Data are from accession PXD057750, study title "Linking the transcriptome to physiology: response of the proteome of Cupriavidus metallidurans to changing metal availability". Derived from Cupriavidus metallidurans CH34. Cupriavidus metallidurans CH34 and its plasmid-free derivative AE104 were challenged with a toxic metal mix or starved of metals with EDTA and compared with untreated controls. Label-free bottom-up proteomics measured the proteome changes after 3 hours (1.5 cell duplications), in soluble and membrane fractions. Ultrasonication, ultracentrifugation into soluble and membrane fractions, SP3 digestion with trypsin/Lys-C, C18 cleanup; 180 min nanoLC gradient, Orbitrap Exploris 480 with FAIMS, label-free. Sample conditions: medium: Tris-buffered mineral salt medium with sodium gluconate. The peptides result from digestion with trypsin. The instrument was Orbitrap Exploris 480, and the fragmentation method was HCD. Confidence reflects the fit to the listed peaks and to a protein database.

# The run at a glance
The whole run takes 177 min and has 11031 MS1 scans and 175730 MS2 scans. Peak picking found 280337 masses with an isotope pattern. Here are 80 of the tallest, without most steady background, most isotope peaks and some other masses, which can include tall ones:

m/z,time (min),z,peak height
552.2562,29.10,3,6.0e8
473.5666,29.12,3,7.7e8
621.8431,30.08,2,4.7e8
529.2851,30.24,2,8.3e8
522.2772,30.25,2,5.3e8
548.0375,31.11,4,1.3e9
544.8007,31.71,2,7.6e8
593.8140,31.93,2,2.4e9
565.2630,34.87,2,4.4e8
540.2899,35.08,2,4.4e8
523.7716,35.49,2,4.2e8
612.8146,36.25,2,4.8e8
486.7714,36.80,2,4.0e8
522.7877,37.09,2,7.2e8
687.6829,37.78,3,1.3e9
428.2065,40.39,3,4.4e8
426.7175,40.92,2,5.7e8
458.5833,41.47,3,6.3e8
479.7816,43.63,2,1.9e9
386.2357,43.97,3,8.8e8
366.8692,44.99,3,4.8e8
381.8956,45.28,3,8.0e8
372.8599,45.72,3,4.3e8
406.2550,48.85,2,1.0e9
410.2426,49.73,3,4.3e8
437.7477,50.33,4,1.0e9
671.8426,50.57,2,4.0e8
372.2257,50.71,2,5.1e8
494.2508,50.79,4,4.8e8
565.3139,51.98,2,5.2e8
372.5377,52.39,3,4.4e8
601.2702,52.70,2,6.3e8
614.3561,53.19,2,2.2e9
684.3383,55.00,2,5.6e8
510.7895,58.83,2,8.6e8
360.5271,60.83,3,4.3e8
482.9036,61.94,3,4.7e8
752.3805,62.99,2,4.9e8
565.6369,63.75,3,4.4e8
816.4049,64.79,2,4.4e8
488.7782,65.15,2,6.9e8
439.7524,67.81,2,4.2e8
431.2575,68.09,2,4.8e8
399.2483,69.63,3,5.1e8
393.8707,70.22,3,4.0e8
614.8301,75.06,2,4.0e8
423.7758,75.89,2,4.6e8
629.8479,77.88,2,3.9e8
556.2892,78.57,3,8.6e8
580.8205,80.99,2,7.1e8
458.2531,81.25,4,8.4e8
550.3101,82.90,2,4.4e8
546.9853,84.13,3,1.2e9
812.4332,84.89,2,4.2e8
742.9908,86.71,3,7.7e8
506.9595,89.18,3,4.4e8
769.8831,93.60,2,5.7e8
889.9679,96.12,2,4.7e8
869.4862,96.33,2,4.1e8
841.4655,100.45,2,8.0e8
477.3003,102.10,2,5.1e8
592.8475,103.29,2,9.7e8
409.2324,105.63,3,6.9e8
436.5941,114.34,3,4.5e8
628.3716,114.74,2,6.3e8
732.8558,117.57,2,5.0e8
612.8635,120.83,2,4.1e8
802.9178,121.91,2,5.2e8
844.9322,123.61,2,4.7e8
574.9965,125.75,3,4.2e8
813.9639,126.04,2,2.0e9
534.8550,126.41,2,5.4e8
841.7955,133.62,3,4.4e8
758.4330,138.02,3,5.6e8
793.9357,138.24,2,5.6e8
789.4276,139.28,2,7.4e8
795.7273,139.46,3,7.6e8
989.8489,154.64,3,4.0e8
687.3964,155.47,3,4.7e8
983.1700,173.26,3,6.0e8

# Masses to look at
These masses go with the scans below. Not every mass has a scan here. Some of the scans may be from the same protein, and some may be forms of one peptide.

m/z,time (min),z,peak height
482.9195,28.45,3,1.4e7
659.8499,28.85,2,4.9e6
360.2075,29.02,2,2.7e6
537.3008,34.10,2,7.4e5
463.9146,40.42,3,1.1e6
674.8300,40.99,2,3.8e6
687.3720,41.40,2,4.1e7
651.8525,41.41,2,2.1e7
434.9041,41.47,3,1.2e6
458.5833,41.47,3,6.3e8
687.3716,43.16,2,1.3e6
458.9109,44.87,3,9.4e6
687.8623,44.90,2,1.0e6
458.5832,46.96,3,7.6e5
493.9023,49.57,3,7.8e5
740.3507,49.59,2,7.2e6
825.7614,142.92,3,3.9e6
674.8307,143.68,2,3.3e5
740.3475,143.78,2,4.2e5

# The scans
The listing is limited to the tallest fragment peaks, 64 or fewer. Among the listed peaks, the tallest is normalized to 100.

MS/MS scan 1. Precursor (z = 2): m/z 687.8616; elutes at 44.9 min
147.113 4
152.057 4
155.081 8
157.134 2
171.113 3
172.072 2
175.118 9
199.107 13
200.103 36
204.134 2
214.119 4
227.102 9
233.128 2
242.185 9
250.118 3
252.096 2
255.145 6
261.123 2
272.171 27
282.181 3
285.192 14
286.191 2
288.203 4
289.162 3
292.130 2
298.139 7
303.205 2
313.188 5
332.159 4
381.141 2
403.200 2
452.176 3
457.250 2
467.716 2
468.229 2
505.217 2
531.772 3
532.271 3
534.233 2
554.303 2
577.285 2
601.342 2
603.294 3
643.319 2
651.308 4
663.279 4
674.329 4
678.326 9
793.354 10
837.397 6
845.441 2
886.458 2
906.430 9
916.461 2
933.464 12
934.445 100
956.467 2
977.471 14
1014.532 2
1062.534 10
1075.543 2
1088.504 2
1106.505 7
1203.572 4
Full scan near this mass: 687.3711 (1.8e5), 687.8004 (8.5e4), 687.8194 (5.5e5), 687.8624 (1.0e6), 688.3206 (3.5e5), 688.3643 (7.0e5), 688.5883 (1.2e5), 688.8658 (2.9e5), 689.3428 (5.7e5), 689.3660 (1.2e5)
Candidates:
* AGALKPYAAMQ[Deamidated]PR | 98%
Marked peaks: 175.118 [y1], 272.171 [y2], 603.294 [y5], 674.329 [y6], 837.397 [y7], 934.445 [y8], 1062.534 [y9], 531.772 [y9^2+], 200.103 [b3], 313.188 [b4], 255.145 [y2-NH3], 285.192 [a4], 199.107 [int. Q[Deamidated]P-CO], 227.102 [int. Q[Deamidated]P], 233.128 [int. PY-CO], 242.185 [int. LK], 261.123 [int. PY], 332.159 [int. PYA], 403.200 [int. PYAA], 663.279 [int. PYAAMQ[Deamidated]], 532.271 [y9^2+ 13C]

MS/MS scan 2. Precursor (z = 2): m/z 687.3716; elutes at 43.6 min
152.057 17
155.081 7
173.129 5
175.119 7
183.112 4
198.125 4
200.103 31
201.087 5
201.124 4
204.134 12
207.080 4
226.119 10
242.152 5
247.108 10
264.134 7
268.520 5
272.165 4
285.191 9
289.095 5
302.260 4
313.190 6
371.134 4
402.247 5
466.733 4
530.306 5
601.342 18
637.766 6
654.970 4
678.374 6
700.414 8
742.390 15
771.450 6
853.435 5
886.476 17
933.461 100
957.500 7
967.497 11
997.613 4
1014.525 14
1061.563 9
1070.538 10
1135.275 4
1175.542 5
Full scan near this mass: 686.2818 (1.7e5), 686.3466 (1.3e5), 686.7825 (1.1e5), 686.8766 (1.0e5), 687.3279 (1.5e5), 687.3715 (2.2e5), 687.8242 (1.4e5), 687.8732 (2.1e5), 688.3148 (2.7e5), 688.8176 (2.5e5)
Compared with scan 1, the neutral mass is about 0.98 Da lighter. Recurring here: that scan's b3, b4 and y1. Moved by the same mass: that scan's y8 to 933.461, y9 to 1061.563.
Candidates:
* AGALKPYAAMQPR | 90%
Marked peaks: 175.119 [y1], 933.461 [y8], 1061.563 [y9], 200.103 [b3], 313.190 [b4], 957.500 [b10-NH3], 285.191 [a4], 678.374 [precursor-H2O^2+], 242.152 [int. GAL]
Probable co-eluting peptide: EAC[Carbamidomethyl]GADAVAQINR, 2+, precursor 687.82. Ions: 201.087 [b2], 402.247 [y3], 530.306 [y4], 601.342 [y5], 700.414 [y6], 771.450 [y7], 886.476 [y8]

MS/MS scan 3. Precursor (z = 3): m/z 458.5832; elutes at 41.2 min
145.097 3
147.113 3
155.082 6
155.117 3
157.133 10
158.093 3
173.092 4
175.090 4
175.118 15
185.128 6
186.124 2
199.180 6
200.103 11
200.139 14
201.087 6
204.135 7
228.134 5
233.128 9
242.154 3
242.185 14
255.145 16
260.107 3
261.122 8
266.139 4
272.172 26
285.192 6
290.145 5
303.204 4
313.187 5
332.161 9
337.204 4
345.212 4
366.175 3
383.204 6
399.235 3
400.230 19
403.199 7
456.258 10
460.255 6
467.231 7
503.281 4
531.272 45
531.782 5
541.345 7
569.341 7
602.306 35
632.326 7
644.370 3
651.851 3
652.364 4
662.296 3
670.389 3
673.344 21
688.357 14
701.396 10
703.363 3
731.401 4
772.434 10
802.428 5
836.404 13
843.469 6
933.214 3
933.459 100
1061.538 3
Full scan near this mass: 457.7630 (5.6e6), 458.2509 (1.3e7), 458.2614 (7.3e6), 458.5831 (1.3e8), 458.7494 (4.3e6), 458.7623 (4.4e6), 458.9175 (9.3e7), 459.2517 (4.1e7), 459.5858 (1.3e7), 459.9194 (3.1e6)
The same neutral mass as scan 2, in a different charge state, but 2 min earlier. Recurring here: that scan's b3, b4, y1 and y8.
Candidates:
* AGALKPYAAMQPR | 99%
Marked peaks: 175.118 [y1], 272.172 [y2], 400.230 [y3], 531.272 [y4], 266.139 [y4^2+], 602.306 [y5], 673.344 [y6], 836.404 [y7], 933.459 [y8], 467.231 [y8^2+], 651.851 [y12^2+], 200.103 [b3], 313.187 [b4], 701.396 [b7], 772.434 [b8], 843.469 [b9], 158.093 [y1-NH3], 255.145 [y2-NH3], 383.204 [y3-NH3], 285.192 [a4], 157.133 [int. AL-CO], 185.128 [int. AL], 233.128 [int. PY-CO], 242.185 [int. LK], 260.107 [int. MQ], 261.122 [int. PY], 332.161 [int. PYA], 403.199 [int. PYAA], 460.255 [int. KPYA], 662.296 [int. PYAAMQ]

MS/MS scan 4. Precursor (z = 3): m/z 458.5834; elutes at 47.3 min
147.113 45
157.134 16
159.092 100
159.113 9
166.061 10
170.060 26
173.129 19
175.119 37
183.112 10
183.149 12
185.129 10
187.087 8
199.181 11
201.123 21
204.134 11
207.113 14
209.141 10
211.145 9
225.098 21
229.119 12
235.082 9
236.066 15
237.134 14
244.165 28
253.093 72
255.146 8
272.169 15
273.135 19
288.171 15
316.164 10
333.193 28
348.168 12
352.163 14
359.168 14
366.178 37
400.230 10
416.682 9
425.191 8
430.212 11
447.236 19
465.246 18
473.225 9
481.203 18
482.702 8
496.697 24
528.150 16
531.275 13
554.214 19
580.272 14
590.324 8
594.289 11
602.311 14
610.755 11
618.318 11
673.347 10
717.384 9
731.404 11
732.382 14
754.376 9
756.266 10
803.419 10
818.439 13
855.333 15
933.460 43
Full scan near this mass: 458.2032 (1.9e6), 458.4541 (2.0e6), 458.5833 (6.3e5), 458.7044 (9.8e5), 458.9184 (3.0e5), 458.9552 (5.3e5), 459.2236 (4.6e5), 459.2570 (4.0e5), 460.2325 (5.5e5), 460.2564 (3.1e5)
Same precursor as scan 3, but 6 min later. The peaks in common include scan 3's y1, y2, y3, y4, y5, y6 and y8.
Candidates:
* AGALKPYAAMQPR | 90%
Marked peaks: 175.119 [y1], 272.169 [y2], 400.230 [y3], 531.275 [y4], 602.311 [y5], 673.347 [y6], 933.460 [y8], 255.146 [y2-NH3]
Probable co-eluting peptide: LDHVEVHDC[Carbamidomethyl]DYNWK, 4+, precursor 458.20. Ions: 147.113 [y1], 229.119 [b2], 333.193 [y2], 366.178 [b3], 447.236 [y3], 465.246 [b4], 594.289 [b5]

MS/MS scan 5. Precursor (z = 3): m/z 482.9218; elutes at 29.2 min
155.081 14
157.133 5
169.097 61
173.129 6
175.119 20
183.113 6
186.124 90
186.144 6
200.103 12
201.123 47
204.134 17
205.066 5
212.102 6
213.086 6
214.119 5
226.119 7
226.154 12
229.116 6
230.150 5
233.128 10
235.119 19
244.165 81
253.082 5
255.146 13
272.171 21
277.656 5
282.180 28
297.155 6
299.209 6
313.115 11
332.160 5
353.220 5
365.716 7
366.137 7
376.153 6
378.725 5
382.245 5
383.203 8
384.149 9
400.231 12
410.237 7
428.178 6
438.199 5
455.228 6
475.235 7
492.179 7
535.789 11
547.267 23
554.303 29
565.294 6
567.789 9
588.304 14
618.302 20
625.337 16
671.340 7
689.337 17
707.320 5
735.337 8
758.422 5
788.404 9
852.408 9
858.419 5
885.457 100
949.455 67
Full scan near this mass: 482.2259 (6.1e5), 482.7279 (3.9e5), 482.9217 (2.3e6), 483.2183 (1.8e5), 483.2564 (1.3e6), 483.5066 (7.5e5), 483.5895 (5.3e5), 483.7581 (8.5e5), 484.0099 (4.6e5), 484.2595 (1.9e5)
Against scan 4, this peptide measures about 73.02 Da heavier. The peaks in common include scan 4's y1, y2 and y3.
Candidates:
* AGALK[Carbamidomethyl]PYAAM[Oxidation]QPR | 90%
Marked peaks: 175.119 [y1], 272.171 [y2], 400.231 [y3], 547.267 [y4], 618.302 [y5], 689.337 [y6], 852.408 [y7], 949.455 [y8], 475.235 [y8^2+], 567.789 [y9^2+], 200.103 [b3], 758.422 [b7], 588.304 [b11^2+], 255.146 [y2-NH3], 383.203 [y3-NH3], 554.303 [y5-CH4SO], 788.404 [y7-CH4SO], 885.457 [y8-CH4SO], 535.789 [y9-CH4SO^2+], 332.160 [int. PYA]

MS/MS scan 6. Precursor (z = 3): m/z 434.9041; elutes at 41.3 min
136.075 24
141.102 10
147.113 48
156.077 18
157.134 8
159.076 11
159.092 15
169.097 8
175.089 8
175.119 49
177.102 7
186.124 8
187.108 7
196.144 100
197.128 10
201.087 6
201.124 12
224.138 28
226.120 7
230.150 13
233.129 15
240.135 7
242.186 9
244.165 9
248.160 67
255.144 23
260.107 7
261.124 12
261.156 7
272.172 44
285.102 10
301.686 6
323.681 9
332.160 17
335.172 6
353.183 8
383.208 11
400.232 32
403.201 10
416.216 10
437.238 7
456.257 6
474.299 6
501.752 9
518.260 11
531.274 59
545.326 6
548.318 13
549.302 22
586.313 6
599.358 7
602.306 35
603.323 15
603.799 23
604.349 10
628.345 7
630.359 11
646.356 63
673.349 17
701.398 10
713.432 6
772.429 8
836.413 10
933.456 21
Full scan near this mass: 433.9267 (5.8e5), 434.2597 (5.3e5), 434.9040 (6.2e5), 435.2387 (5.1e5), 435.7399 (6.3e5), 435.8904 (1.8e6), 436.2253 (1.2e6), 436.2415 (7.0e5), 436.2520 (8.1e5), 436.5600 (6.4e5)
Relative to scan 3, the neutral mass is about 71.04 Da lighter. The two peak together, so the shorter may have broken off the longer in the ion source. Recurring here: that scan's y1, y2, y3, y4, y5, y6, y7 and y8. Moved by the same mass: that scan's b7 to 630.359 (b6 here), b8 to 701.398 (b7 here), b9 to 772.429 (b8 here).
Candidates:
* GALKPYAAMQPR | 99%
Marked peaks: 175.119 [y1], 272.172 [y2], 400.232 [y3], 531.274 [y4], 602.306 [y5], 673.349 [y6], 836.413 [y7], 933.456 [y8], 630.359 [b6], 701.398 [b7], 772.429 [b8], 255.144 [y2-NH3], 383.208 [y3-NH3], 224.138 [b3-H2O], 332.160 [int. PYA], 403.201 [int. PYAA], 136.075 [immonium Y]

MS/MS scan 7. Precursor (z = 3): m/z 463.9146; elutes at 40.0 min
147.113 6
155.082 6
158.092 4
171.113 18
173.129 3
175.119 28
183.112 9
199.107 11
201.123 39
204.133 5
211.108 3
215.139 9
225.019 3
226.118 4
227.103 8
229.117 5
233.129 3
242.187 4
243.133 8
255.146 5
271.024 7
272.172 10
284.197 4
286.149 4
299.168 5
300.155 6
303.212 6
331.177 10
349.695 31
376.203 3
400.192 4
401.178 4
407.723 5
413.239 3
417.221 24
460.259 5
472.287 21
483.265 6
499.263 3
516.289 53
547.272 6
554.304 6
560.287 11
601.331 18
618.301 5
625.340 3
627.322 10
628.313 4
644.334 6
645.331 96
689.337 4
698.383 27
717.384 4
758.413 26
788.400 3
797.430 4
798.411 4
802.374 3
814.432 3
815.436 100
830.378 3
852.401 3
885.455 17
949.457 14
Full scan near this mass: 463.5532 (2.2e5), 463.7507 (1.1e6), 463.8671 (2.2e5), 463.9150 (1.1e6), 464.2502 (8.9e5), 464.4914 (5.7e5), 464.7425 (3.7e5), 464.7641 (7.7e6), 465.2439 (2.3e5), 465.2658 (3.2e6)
Against scan 5, this peptide measures about 57.02 Da lighter. Recurring here: that scan's y1, y2, y4, y5, y6, y7 and y8.
Candidates:
* AGALKPYAAM[Oxidation]QPR | 90%
Marked peaks: 175.119 [y1], 272.172 [y2], 547.272 [y4], 618.301 [y5], 689.337 [y6], 852.401 [y7], 949.457 [y8], 158.092 [y1-NH3], 255.146 [y2-NH3], 483.265 [y4-CH4SO], 554.304 [y5-CH4SO], 625.340 [y6-CH4SO], 788.400 [y7-CH4SO], 885.455 [y8-CH4SO], 413.239 [b9-H2O^2+]
Probable co-eluting peptide: LGIEVNQR, 2+, precursor 464.76. Ions: 171.113 [b2], 284.197 [b3], 417.221 [y3], 516.289 [y4], 645.331 [y5], 758.413 [y6], 815.436 [y7]

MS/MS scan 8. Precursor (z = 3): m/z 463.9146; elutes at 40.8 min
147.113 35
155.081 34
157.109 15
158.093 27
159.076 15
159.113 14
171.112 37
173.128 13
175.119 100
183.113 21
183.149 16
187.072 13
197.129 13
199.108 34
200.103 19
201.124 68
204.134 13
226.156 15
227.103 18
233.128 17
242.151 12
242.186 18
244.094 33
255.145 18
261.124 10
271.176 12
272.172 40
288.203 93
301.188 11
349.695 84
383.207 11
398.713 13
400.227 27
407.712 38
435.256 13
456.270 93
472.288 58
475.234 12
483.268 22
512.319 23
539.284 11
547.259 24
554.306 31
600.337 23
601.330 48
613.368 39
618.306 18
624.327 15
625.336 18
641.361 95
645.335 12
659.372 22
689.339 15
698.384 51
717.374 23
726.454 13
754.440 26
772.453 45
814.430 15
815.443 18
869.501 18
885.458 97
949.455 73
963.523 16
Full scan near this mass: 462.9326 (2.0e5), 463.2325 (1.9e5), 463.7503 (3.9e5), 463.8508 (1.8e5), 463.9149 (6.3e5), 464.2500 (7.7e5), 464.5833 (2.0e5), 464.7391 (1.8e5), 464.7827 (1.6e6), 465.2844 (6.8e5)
The same precursor as scan 7. Recurring here: scan 7's y1, y2, y4, y5, y6 and y8.
Candidates:
* AGALKPYAAM[Oxidation]QPR | 99%
Marked peaks: 175.119 [y1], 272.172 [y2], 400.227 [y3], 547.259 [y4], 618.306 [y5], 689.339 [y6], 949.455 [y8], 475.234 [y8^2+], 539.284 [y9^2+], 200.103 [b3], 157.109 [y1-H2O], 158.093 [y1-NH3], 255.145 [y2-NH3], 383.207 [y3-NH3], 483.268 [y4-CH4SO], 554.306 [y5-CH4SO], 885.458 [y8-CH4SO], 242.151 [int. GAL]
Probable co-eluting peptide: RLLEELR, 2+, precursor 464.78. Ions: 288.203 [y2], 512.319 [b4], 641.361 [b5], 659.372 [y5], 772.453 [y6]

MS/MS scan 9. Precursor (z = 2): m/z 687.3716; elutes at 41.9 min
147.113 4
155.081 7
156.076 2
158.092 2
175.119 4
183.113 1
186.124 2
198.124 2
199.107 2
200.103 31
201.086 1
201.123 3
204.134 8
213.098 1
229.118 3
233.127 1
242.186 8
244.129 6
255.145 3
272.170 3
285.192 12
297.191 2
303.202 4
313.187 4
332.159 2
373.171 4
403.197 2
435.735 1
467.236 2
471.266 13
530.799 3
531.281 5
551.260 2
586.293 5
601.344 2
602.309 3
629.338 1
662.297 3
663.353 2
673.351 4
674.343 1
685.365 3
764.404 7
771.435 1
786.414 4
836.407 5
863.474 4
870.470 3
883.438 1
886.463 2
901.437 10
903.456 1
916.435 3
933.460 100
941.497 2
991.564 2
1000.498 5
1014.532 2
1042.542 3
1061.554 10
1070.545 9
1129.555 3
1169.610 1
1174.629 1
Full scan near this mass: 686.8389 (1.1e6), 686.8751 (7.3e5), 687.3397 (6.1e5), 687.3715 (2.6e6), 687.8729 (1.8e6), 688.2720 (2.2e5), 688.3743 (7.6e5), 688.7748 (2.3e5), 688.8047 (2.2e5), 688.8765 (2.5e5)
Same precursor as scan 2, but 2 min earlier. The peaks in common include that scan's b3, b4, y1, y8 and y9.
Candidates:
* AGALKPYAAMQPR | 99%
Marked peaks: 175.119 [y1], 272.170 [y2], 531.281 [y4], 602.309 [y5], 673.351 [y6], 836.407 [y7], 933.460 [y8], 467.236 [y8^2+], 1061.554 [y9], 1174.629 [y10], 200.103 [b3], 313.187 [b4], 158.092 [y1-NH3], 255.145 [y2-NH3], 916.435 [y8-NH3], 285.192 [a4], 242.186 [int. LK], 332.159 [int. PYA], 403.197 [int. PYAA], 662.297 [int. PYAAMQ]
Probable co-eluting peptide: SGVEVDTVDGPAAR, 2+, precursor 686.84. Ions: 244.129 [b3], 373.171 [b4], 471.266 [y5], 586.293 [y6], 685.365 [y7], 786.414 [y8], 901.437 [y9], 1000.498 [y10], 1129.555 [y11]

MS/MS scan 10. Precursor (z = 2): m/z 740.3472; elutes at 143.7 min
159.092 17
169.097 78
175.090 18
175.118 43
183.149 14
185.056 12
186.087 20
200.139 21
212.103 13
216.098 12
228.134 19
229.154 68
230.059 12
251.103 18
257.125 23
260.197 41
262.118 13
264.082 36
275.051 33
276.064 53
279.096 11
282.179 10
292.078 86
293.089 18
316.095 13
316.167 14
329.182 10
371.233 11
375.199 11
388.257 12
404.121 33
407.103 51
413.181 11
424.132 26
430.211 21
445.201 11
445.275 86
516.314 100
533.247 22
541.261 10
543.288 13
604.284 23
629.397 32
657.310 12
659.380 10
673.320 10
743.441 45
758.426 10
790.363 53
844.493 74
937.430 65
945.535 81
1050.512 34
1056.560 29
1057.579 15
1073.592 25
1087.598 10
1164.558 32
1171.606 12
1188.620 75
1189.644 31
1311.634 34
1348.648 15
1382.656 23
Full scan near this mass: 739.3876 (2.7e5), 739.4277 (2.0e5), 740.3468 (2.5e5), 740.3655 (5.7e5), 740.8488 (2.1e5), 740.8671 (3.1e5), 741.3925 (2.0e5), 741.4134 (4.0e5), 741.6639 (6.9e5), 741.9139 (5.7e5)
Candidates:
* MC[Carbamidomethyl]DQTTNIAGQLK | 99%
Marked peaks: 260.197 [y2], 388.257 [y3], 445.275 [y4], 516.314 [y5], 629.397 [y6], 743.441 [y7], 844.493 [y8], 945.535 [y9], 1073.592 [y10], 1188.620 [y11], 1348.648 [y12], 292.078 [b2], 407.103 [b3], 371.233 [y3-NH3], 1056.560 [y10-NH3], 1171.606 [y11-NH3], 264.082 [a2], 186.087 [int. GQ], 200.139 [int. NI-CO], 216.098 [int. TN], 228.134 [int. NI], 257.125 [int. AGQ], 276.064 [int. C[Carbamidomethyl]D], 329.182 [int. TNI], 404.121 [int. C[Carbamidomethyl]DQ], 445.201 [int. QTTN]

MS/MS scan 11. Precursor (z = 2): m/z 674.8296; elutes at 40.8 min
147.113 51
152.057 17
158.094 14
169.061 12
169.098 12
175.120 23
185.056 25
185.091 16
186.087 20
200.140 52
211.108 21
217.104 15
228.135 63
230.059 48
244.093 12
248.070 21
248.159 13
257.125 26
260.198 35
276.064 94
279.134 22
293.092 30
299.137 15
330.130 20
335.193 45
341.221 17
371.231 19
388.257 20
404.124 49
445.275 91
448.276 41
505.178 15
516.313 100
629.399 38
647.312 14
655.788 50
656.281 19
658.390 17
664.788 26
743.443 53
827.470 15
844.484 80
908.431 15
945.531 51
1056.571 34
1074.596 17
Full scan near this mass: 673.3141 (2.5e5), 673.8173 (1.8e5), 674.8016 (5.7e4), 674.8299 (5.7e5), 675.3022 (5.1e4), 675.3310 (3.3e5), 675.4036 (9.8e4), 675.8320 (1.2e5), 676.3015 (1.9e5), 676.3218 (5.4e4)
Compared with scan 10, this peptide measures about 131.04 Da lighter. The peaks in common include scan 10's y2, y3, y4, y5, y6, y7, y8 and y9. Moved by the same mass: that scan's b3 to 276.064 (b2 here).
Candidates:
* C[Carbamidomethyl]DQTTNIAGQLK | 99%
Marked peaks: 147.113 [y1], 260.198 [y2], 388.257 [y3], 445.275 [y4], 516.313 [y5], 629.399 [y6], 743.443 [y7], 844.484 [y8], 945.531 [y9], 276.064 [b2], 404.124 [b3], 505.178 [b4], 371.231 [y3-NH3], 827.470 [y8-NH3], 1056.571 [y10-NH3], 248.070 [a2], 158.094 [int. GQ-CO], 186.087 [int. GQ], 200.140 [int. NI-CO], 228.135 [int. NI], 244.093 [int. DQ], 257.125 [int. AGQ]

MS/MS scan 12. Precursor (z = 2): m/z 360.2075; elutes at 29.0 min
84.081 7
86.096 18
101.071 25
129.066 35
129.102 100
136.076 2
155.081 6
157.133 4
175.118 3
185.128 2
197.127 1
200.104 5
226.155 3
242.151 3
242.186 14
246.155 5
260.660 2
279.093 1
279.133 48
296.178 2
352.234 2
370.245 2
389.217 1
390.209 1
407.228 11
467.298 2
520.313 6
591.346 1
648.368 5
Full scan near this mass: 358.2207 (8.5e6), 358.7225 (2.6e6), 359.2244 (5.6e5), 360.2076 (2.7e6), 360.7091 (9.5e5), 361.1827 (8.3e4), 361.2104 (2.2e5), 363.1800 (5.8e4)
Compared with scan 2, the neutral mass is about 654.33 Da lighter. The peaks in common include scan 2's b3. Shifted by that mass: that scan's y8 to 279.133 (y2 here), y9 to 407.228 (y3 here).
Candidates:
* AGALKPY | 99%
Marked peaks: 279.133 [y2], 407.228 [y3], 520.313 [y4], 260.660 [y4^2+], 591.346 [y5], 296.178 [y5^2+], 648.368 [y6], 129.066 [b2], 200.104 [b3], 389.217 [y3-H2O], 101.071 [a2], 157.133 [int. AL-CO], 185.128 [int. AL], 226.155 [int. KP], 242.151 [int. GAL], 242.186 [int. LK], 370.245 [int. GALK], 84.081 [immonium K-NH3], 86.096 [immonium L/I], 136.076 [immonium Y]

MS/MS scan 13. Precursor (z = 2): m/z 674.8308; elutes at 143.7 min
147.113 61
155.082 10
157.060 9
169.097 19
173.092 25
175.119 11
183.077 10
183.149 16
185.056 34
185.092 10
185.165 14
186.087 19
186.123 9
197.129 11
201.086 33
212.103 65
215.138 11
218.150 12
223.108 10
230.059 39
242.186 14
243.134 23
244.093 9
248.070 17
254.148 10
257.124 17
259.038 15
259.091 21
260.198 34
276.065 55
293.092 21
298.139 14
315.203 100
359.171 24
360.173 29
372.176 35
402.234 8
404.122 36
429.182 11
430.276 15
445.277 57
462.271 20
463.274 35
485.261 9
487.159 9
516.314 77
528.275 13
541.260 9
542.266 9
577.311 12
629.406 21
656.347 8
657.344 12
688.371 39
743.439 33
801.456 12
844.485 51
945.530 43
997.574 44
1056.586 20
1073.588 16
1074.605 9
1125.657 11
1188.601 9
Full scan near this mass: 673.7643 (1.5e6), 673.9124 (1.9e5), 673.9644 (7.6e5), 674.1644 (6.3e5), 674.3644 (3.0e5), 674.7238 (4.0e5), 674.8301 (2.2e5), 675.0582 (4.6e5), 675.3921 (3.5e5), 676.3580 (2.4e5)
The same precursor as scan 11, but 103 min later. Recurring here: that scan's y1, y2, y4, y5, y6, y7, y8 and y9.
Candidates:
* C[Carbamidomethyl]DQTTNIAGQLK | 99%
Marked peaks: 147.113 [y1], 260.198 [y2], 445.277 [y4], 516.314 [y5], 629.406 [y6], 315.203 [y6^2+], 743.439 [y7], 844.485 [y8], 945.530 [y9], 1073.588 [y10], 1188.601 [y11], 276.065 [b2], 404.122 [b3], 242.186 [y2-H2O], 1056.586 [y10-NH3], 487.159 [b4-H2O], 248.070 [a2], 186.087 [int. GQ], 244.093 [int. DQ], 257.124 [int. AGQ]

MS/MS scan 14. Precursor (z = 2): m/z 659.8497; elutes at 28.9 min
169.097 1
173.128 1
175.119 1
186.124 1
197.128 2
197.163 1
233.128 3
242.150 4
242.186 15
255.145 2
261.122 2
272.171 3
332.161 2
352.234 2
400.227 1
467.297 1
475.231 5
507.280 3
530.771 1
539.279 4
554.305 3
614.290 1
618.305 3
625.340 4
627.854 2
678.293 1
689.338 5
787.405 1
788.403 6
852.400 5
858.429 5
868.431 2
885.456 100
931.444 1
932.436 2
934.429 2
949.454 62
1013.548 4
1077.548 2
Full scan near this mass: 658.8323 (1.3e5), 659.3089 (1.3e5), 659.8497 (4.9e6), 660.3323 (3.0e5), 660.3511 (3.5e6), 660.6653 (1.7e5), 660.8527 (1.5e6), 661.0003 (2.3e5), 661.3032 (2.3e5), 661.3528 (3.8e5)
Relative to scan 6, the neutral mass is about 15.99 Da heavier. The peaks in common include scan 6's y1, y2 and y3. Moved by the same mass: that scan's y5 to 618.305, y6 to 689.338, y7 to 852.400, y8 to 949.454.
Candidates:
* GALKPYAAM[Oxidation]QPR | 99%
Marked peaks: 175.119 [y1], 272.171 [y2], 400.227 [y3], 618.305 [y5], 689.338 [y6], 852.400 [y7], 949.454 [y8], 475.231 [y8^2+], 1077.548 [y9], 539.279 [y9^2+], 242.150 [b3], 467.297 [b5], 255.145 [y2-NH3], 554.305 [y5-CH4SO], 625.340 [y6-CH4SO], 788.403 [y7-CH4SO], 885.456 [y8-CH4SO], 932.436 [y8-NH3], 1013.548 [y9-CH4SO], 507.280 [y9-CH4SO^2+], 352.234 [b4-H2O], 627.854 [precursor-CH4SO^2+], 332.161 [int. PYA], 678.293 [int. PYAAM[Oxidation]Q]

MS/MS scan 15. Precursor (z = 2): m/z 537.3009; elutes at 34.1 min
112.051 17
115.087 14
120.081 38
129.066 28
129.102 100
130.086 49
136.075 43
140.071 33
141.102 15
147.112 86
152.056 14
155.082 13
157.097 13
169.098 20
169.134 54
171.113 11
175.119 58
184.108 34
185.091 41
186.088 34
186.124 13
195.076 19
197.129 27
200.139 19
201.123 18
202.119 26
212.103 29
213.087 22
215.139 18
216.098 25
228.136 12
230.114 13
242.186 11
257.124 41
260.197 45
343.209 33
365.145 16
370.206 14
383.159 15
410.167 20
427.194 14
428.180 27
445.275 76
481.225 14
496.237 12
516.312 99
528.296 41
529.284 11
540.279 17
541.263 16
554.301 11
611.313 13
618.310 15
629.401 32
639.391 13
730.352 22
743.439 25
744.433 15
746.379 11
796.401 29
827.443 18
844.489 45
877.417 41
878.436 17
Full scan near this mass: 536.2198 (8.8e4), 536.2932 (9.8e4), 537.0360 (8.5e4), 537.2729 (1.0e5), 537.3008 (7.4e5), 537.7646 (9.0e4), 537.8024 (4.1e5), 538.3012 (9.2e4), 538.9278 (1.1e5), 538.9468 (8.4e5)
Against scan 11, the neutral mass is about 275.06 Da lighter. The peaks in common include scan 11's y1, y2, y4, y5, y6, y7 and y8. Moved by the same mass: that scan's b4 to 230.114 (b2 here).
Candidates:
* QTTNIAGQLK | 99%
Marked peaks: 147.112 [y1], 260.197 [y2], 445.275 [y4], 516.312 [y5], 629.401 [y6], 743.439 [y7], 844.489 [y8], 230.114 [b2], 129.102 [y1-H2O], 130.086 [y1-NH3], 242.186 [y2-H2O], 212.103 [b2-H2O], 213.087 [b2-NH3], 427.194 [b4-H2O], 428.180 [b4-NH3], 540.279 [b5-H2O], 541.263 [b5-NH3], 611.313 [b6-H2O], 796.401 [b8-H2O], 202.119 [a2], 528.296 [precursor-H2O^2+], 257.124 [int. AGQ], 370.206 [int. IAGQ]

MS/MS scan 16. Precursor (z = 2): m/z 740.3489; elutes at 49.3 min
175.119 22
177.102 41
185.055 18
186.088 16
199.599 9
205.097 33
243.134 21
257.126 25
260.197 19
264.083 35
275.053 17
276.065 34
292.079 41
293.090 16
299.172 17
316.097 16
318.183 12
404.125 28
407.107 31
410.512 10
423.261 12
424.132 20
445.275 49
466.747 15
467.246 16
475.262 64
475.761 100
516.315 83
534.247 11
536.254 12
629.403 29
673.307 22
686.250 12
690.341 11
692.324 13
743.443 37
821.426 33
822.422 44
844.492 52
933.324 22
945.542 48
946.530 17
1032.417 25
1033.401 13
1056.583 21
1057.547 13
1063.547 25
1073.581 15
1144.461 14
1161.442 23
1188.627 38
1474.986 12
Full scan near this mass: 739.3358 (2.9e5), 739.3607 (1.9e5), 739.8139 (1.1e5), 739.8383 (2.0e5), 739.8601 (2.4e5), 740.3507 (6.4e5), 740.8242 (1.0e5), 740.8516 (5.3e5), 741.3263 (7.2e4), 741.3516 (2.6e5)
Same precursor as scan 10, but 94 min earlier. Recurring here: scan 10's y4, y5, y6, y7, y8, y9, y10 and y11.
Candidates:
* MC[Carbamidomethyl]DQTTNIAGQLK | 99%
Marked peaks: 260.197 [y2], 445.275 [y4], 516.315 [y5], 629.403 [y6], 743.443 [y7], 844.492 [y8], 945.542 [y9], 1073.581 [y10], 1188.627 [y11], 292.079 [b2], 407.107 [b3], 1056.583 [y10-NH3], 264.083 [a2], 257.126 [int. AGQ], 299.172 [int. NIA], 404.125 [int. C[Carbamidomethyl]DQ]

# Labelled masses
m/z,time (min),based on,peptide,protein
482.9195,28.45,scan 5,AGALK[Carbamidomethyl]PYAAM[Oxidation]QPR,bug
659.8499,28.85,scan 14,GALKPYAAM[Oxidation]QPR,bug
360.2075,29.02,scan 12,AGALKPY,bug
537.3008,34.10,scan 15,QTTNIAGQLK,bug
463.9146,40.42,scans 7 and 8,AGALKPYAAM[Oxidation]QPR,bug
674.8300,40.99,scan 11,C[Carbamidomethyl]DQTTNIAGQLK,bug
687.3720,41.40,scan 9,AGALKPYAAMQPR,bug
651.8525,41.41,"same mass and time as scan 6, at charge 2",GALKPYAAMQPR,bug
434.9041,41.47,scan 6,GALKPYAAMQPR,bug
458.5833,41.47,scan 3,AGALKPYAAMQPR,bug
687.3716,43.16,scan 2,AGALKPYAAMQPR,bug
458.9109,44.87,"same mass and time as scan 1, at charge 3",AGALKPYAAMQ[Deamidated]PR,bug
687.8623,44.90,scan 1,AGALKPYAAMQ[Deamidated]PR,bug
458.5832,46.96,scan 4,AGALKPYAAMQPR,bug
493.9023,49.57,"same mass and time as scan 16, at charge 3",MC[Carbamidomethyl]DQTTNIAGQLK,bug
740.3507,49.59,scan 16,MC[Carbamidomethyl]DQTTNIAGQLK,bug
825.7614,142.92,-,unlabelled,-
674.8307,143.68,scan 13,C[Carbamidomethyl]DQTTNIAGQLK,bug
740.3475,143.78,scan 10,MC[Carbamidomethyl]DQTTNIAGQLK,bug

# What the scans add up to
- Scans 1, 2, 3, 4, 5, 6, 7, 8, 9, 10, 11, 12, 13, 14, 15 and 16: 6 peptides of Extra-cytoplasmic Solute Receptor (bug, Q1LS60). These scans cover residues 204-229 of its 328 residues.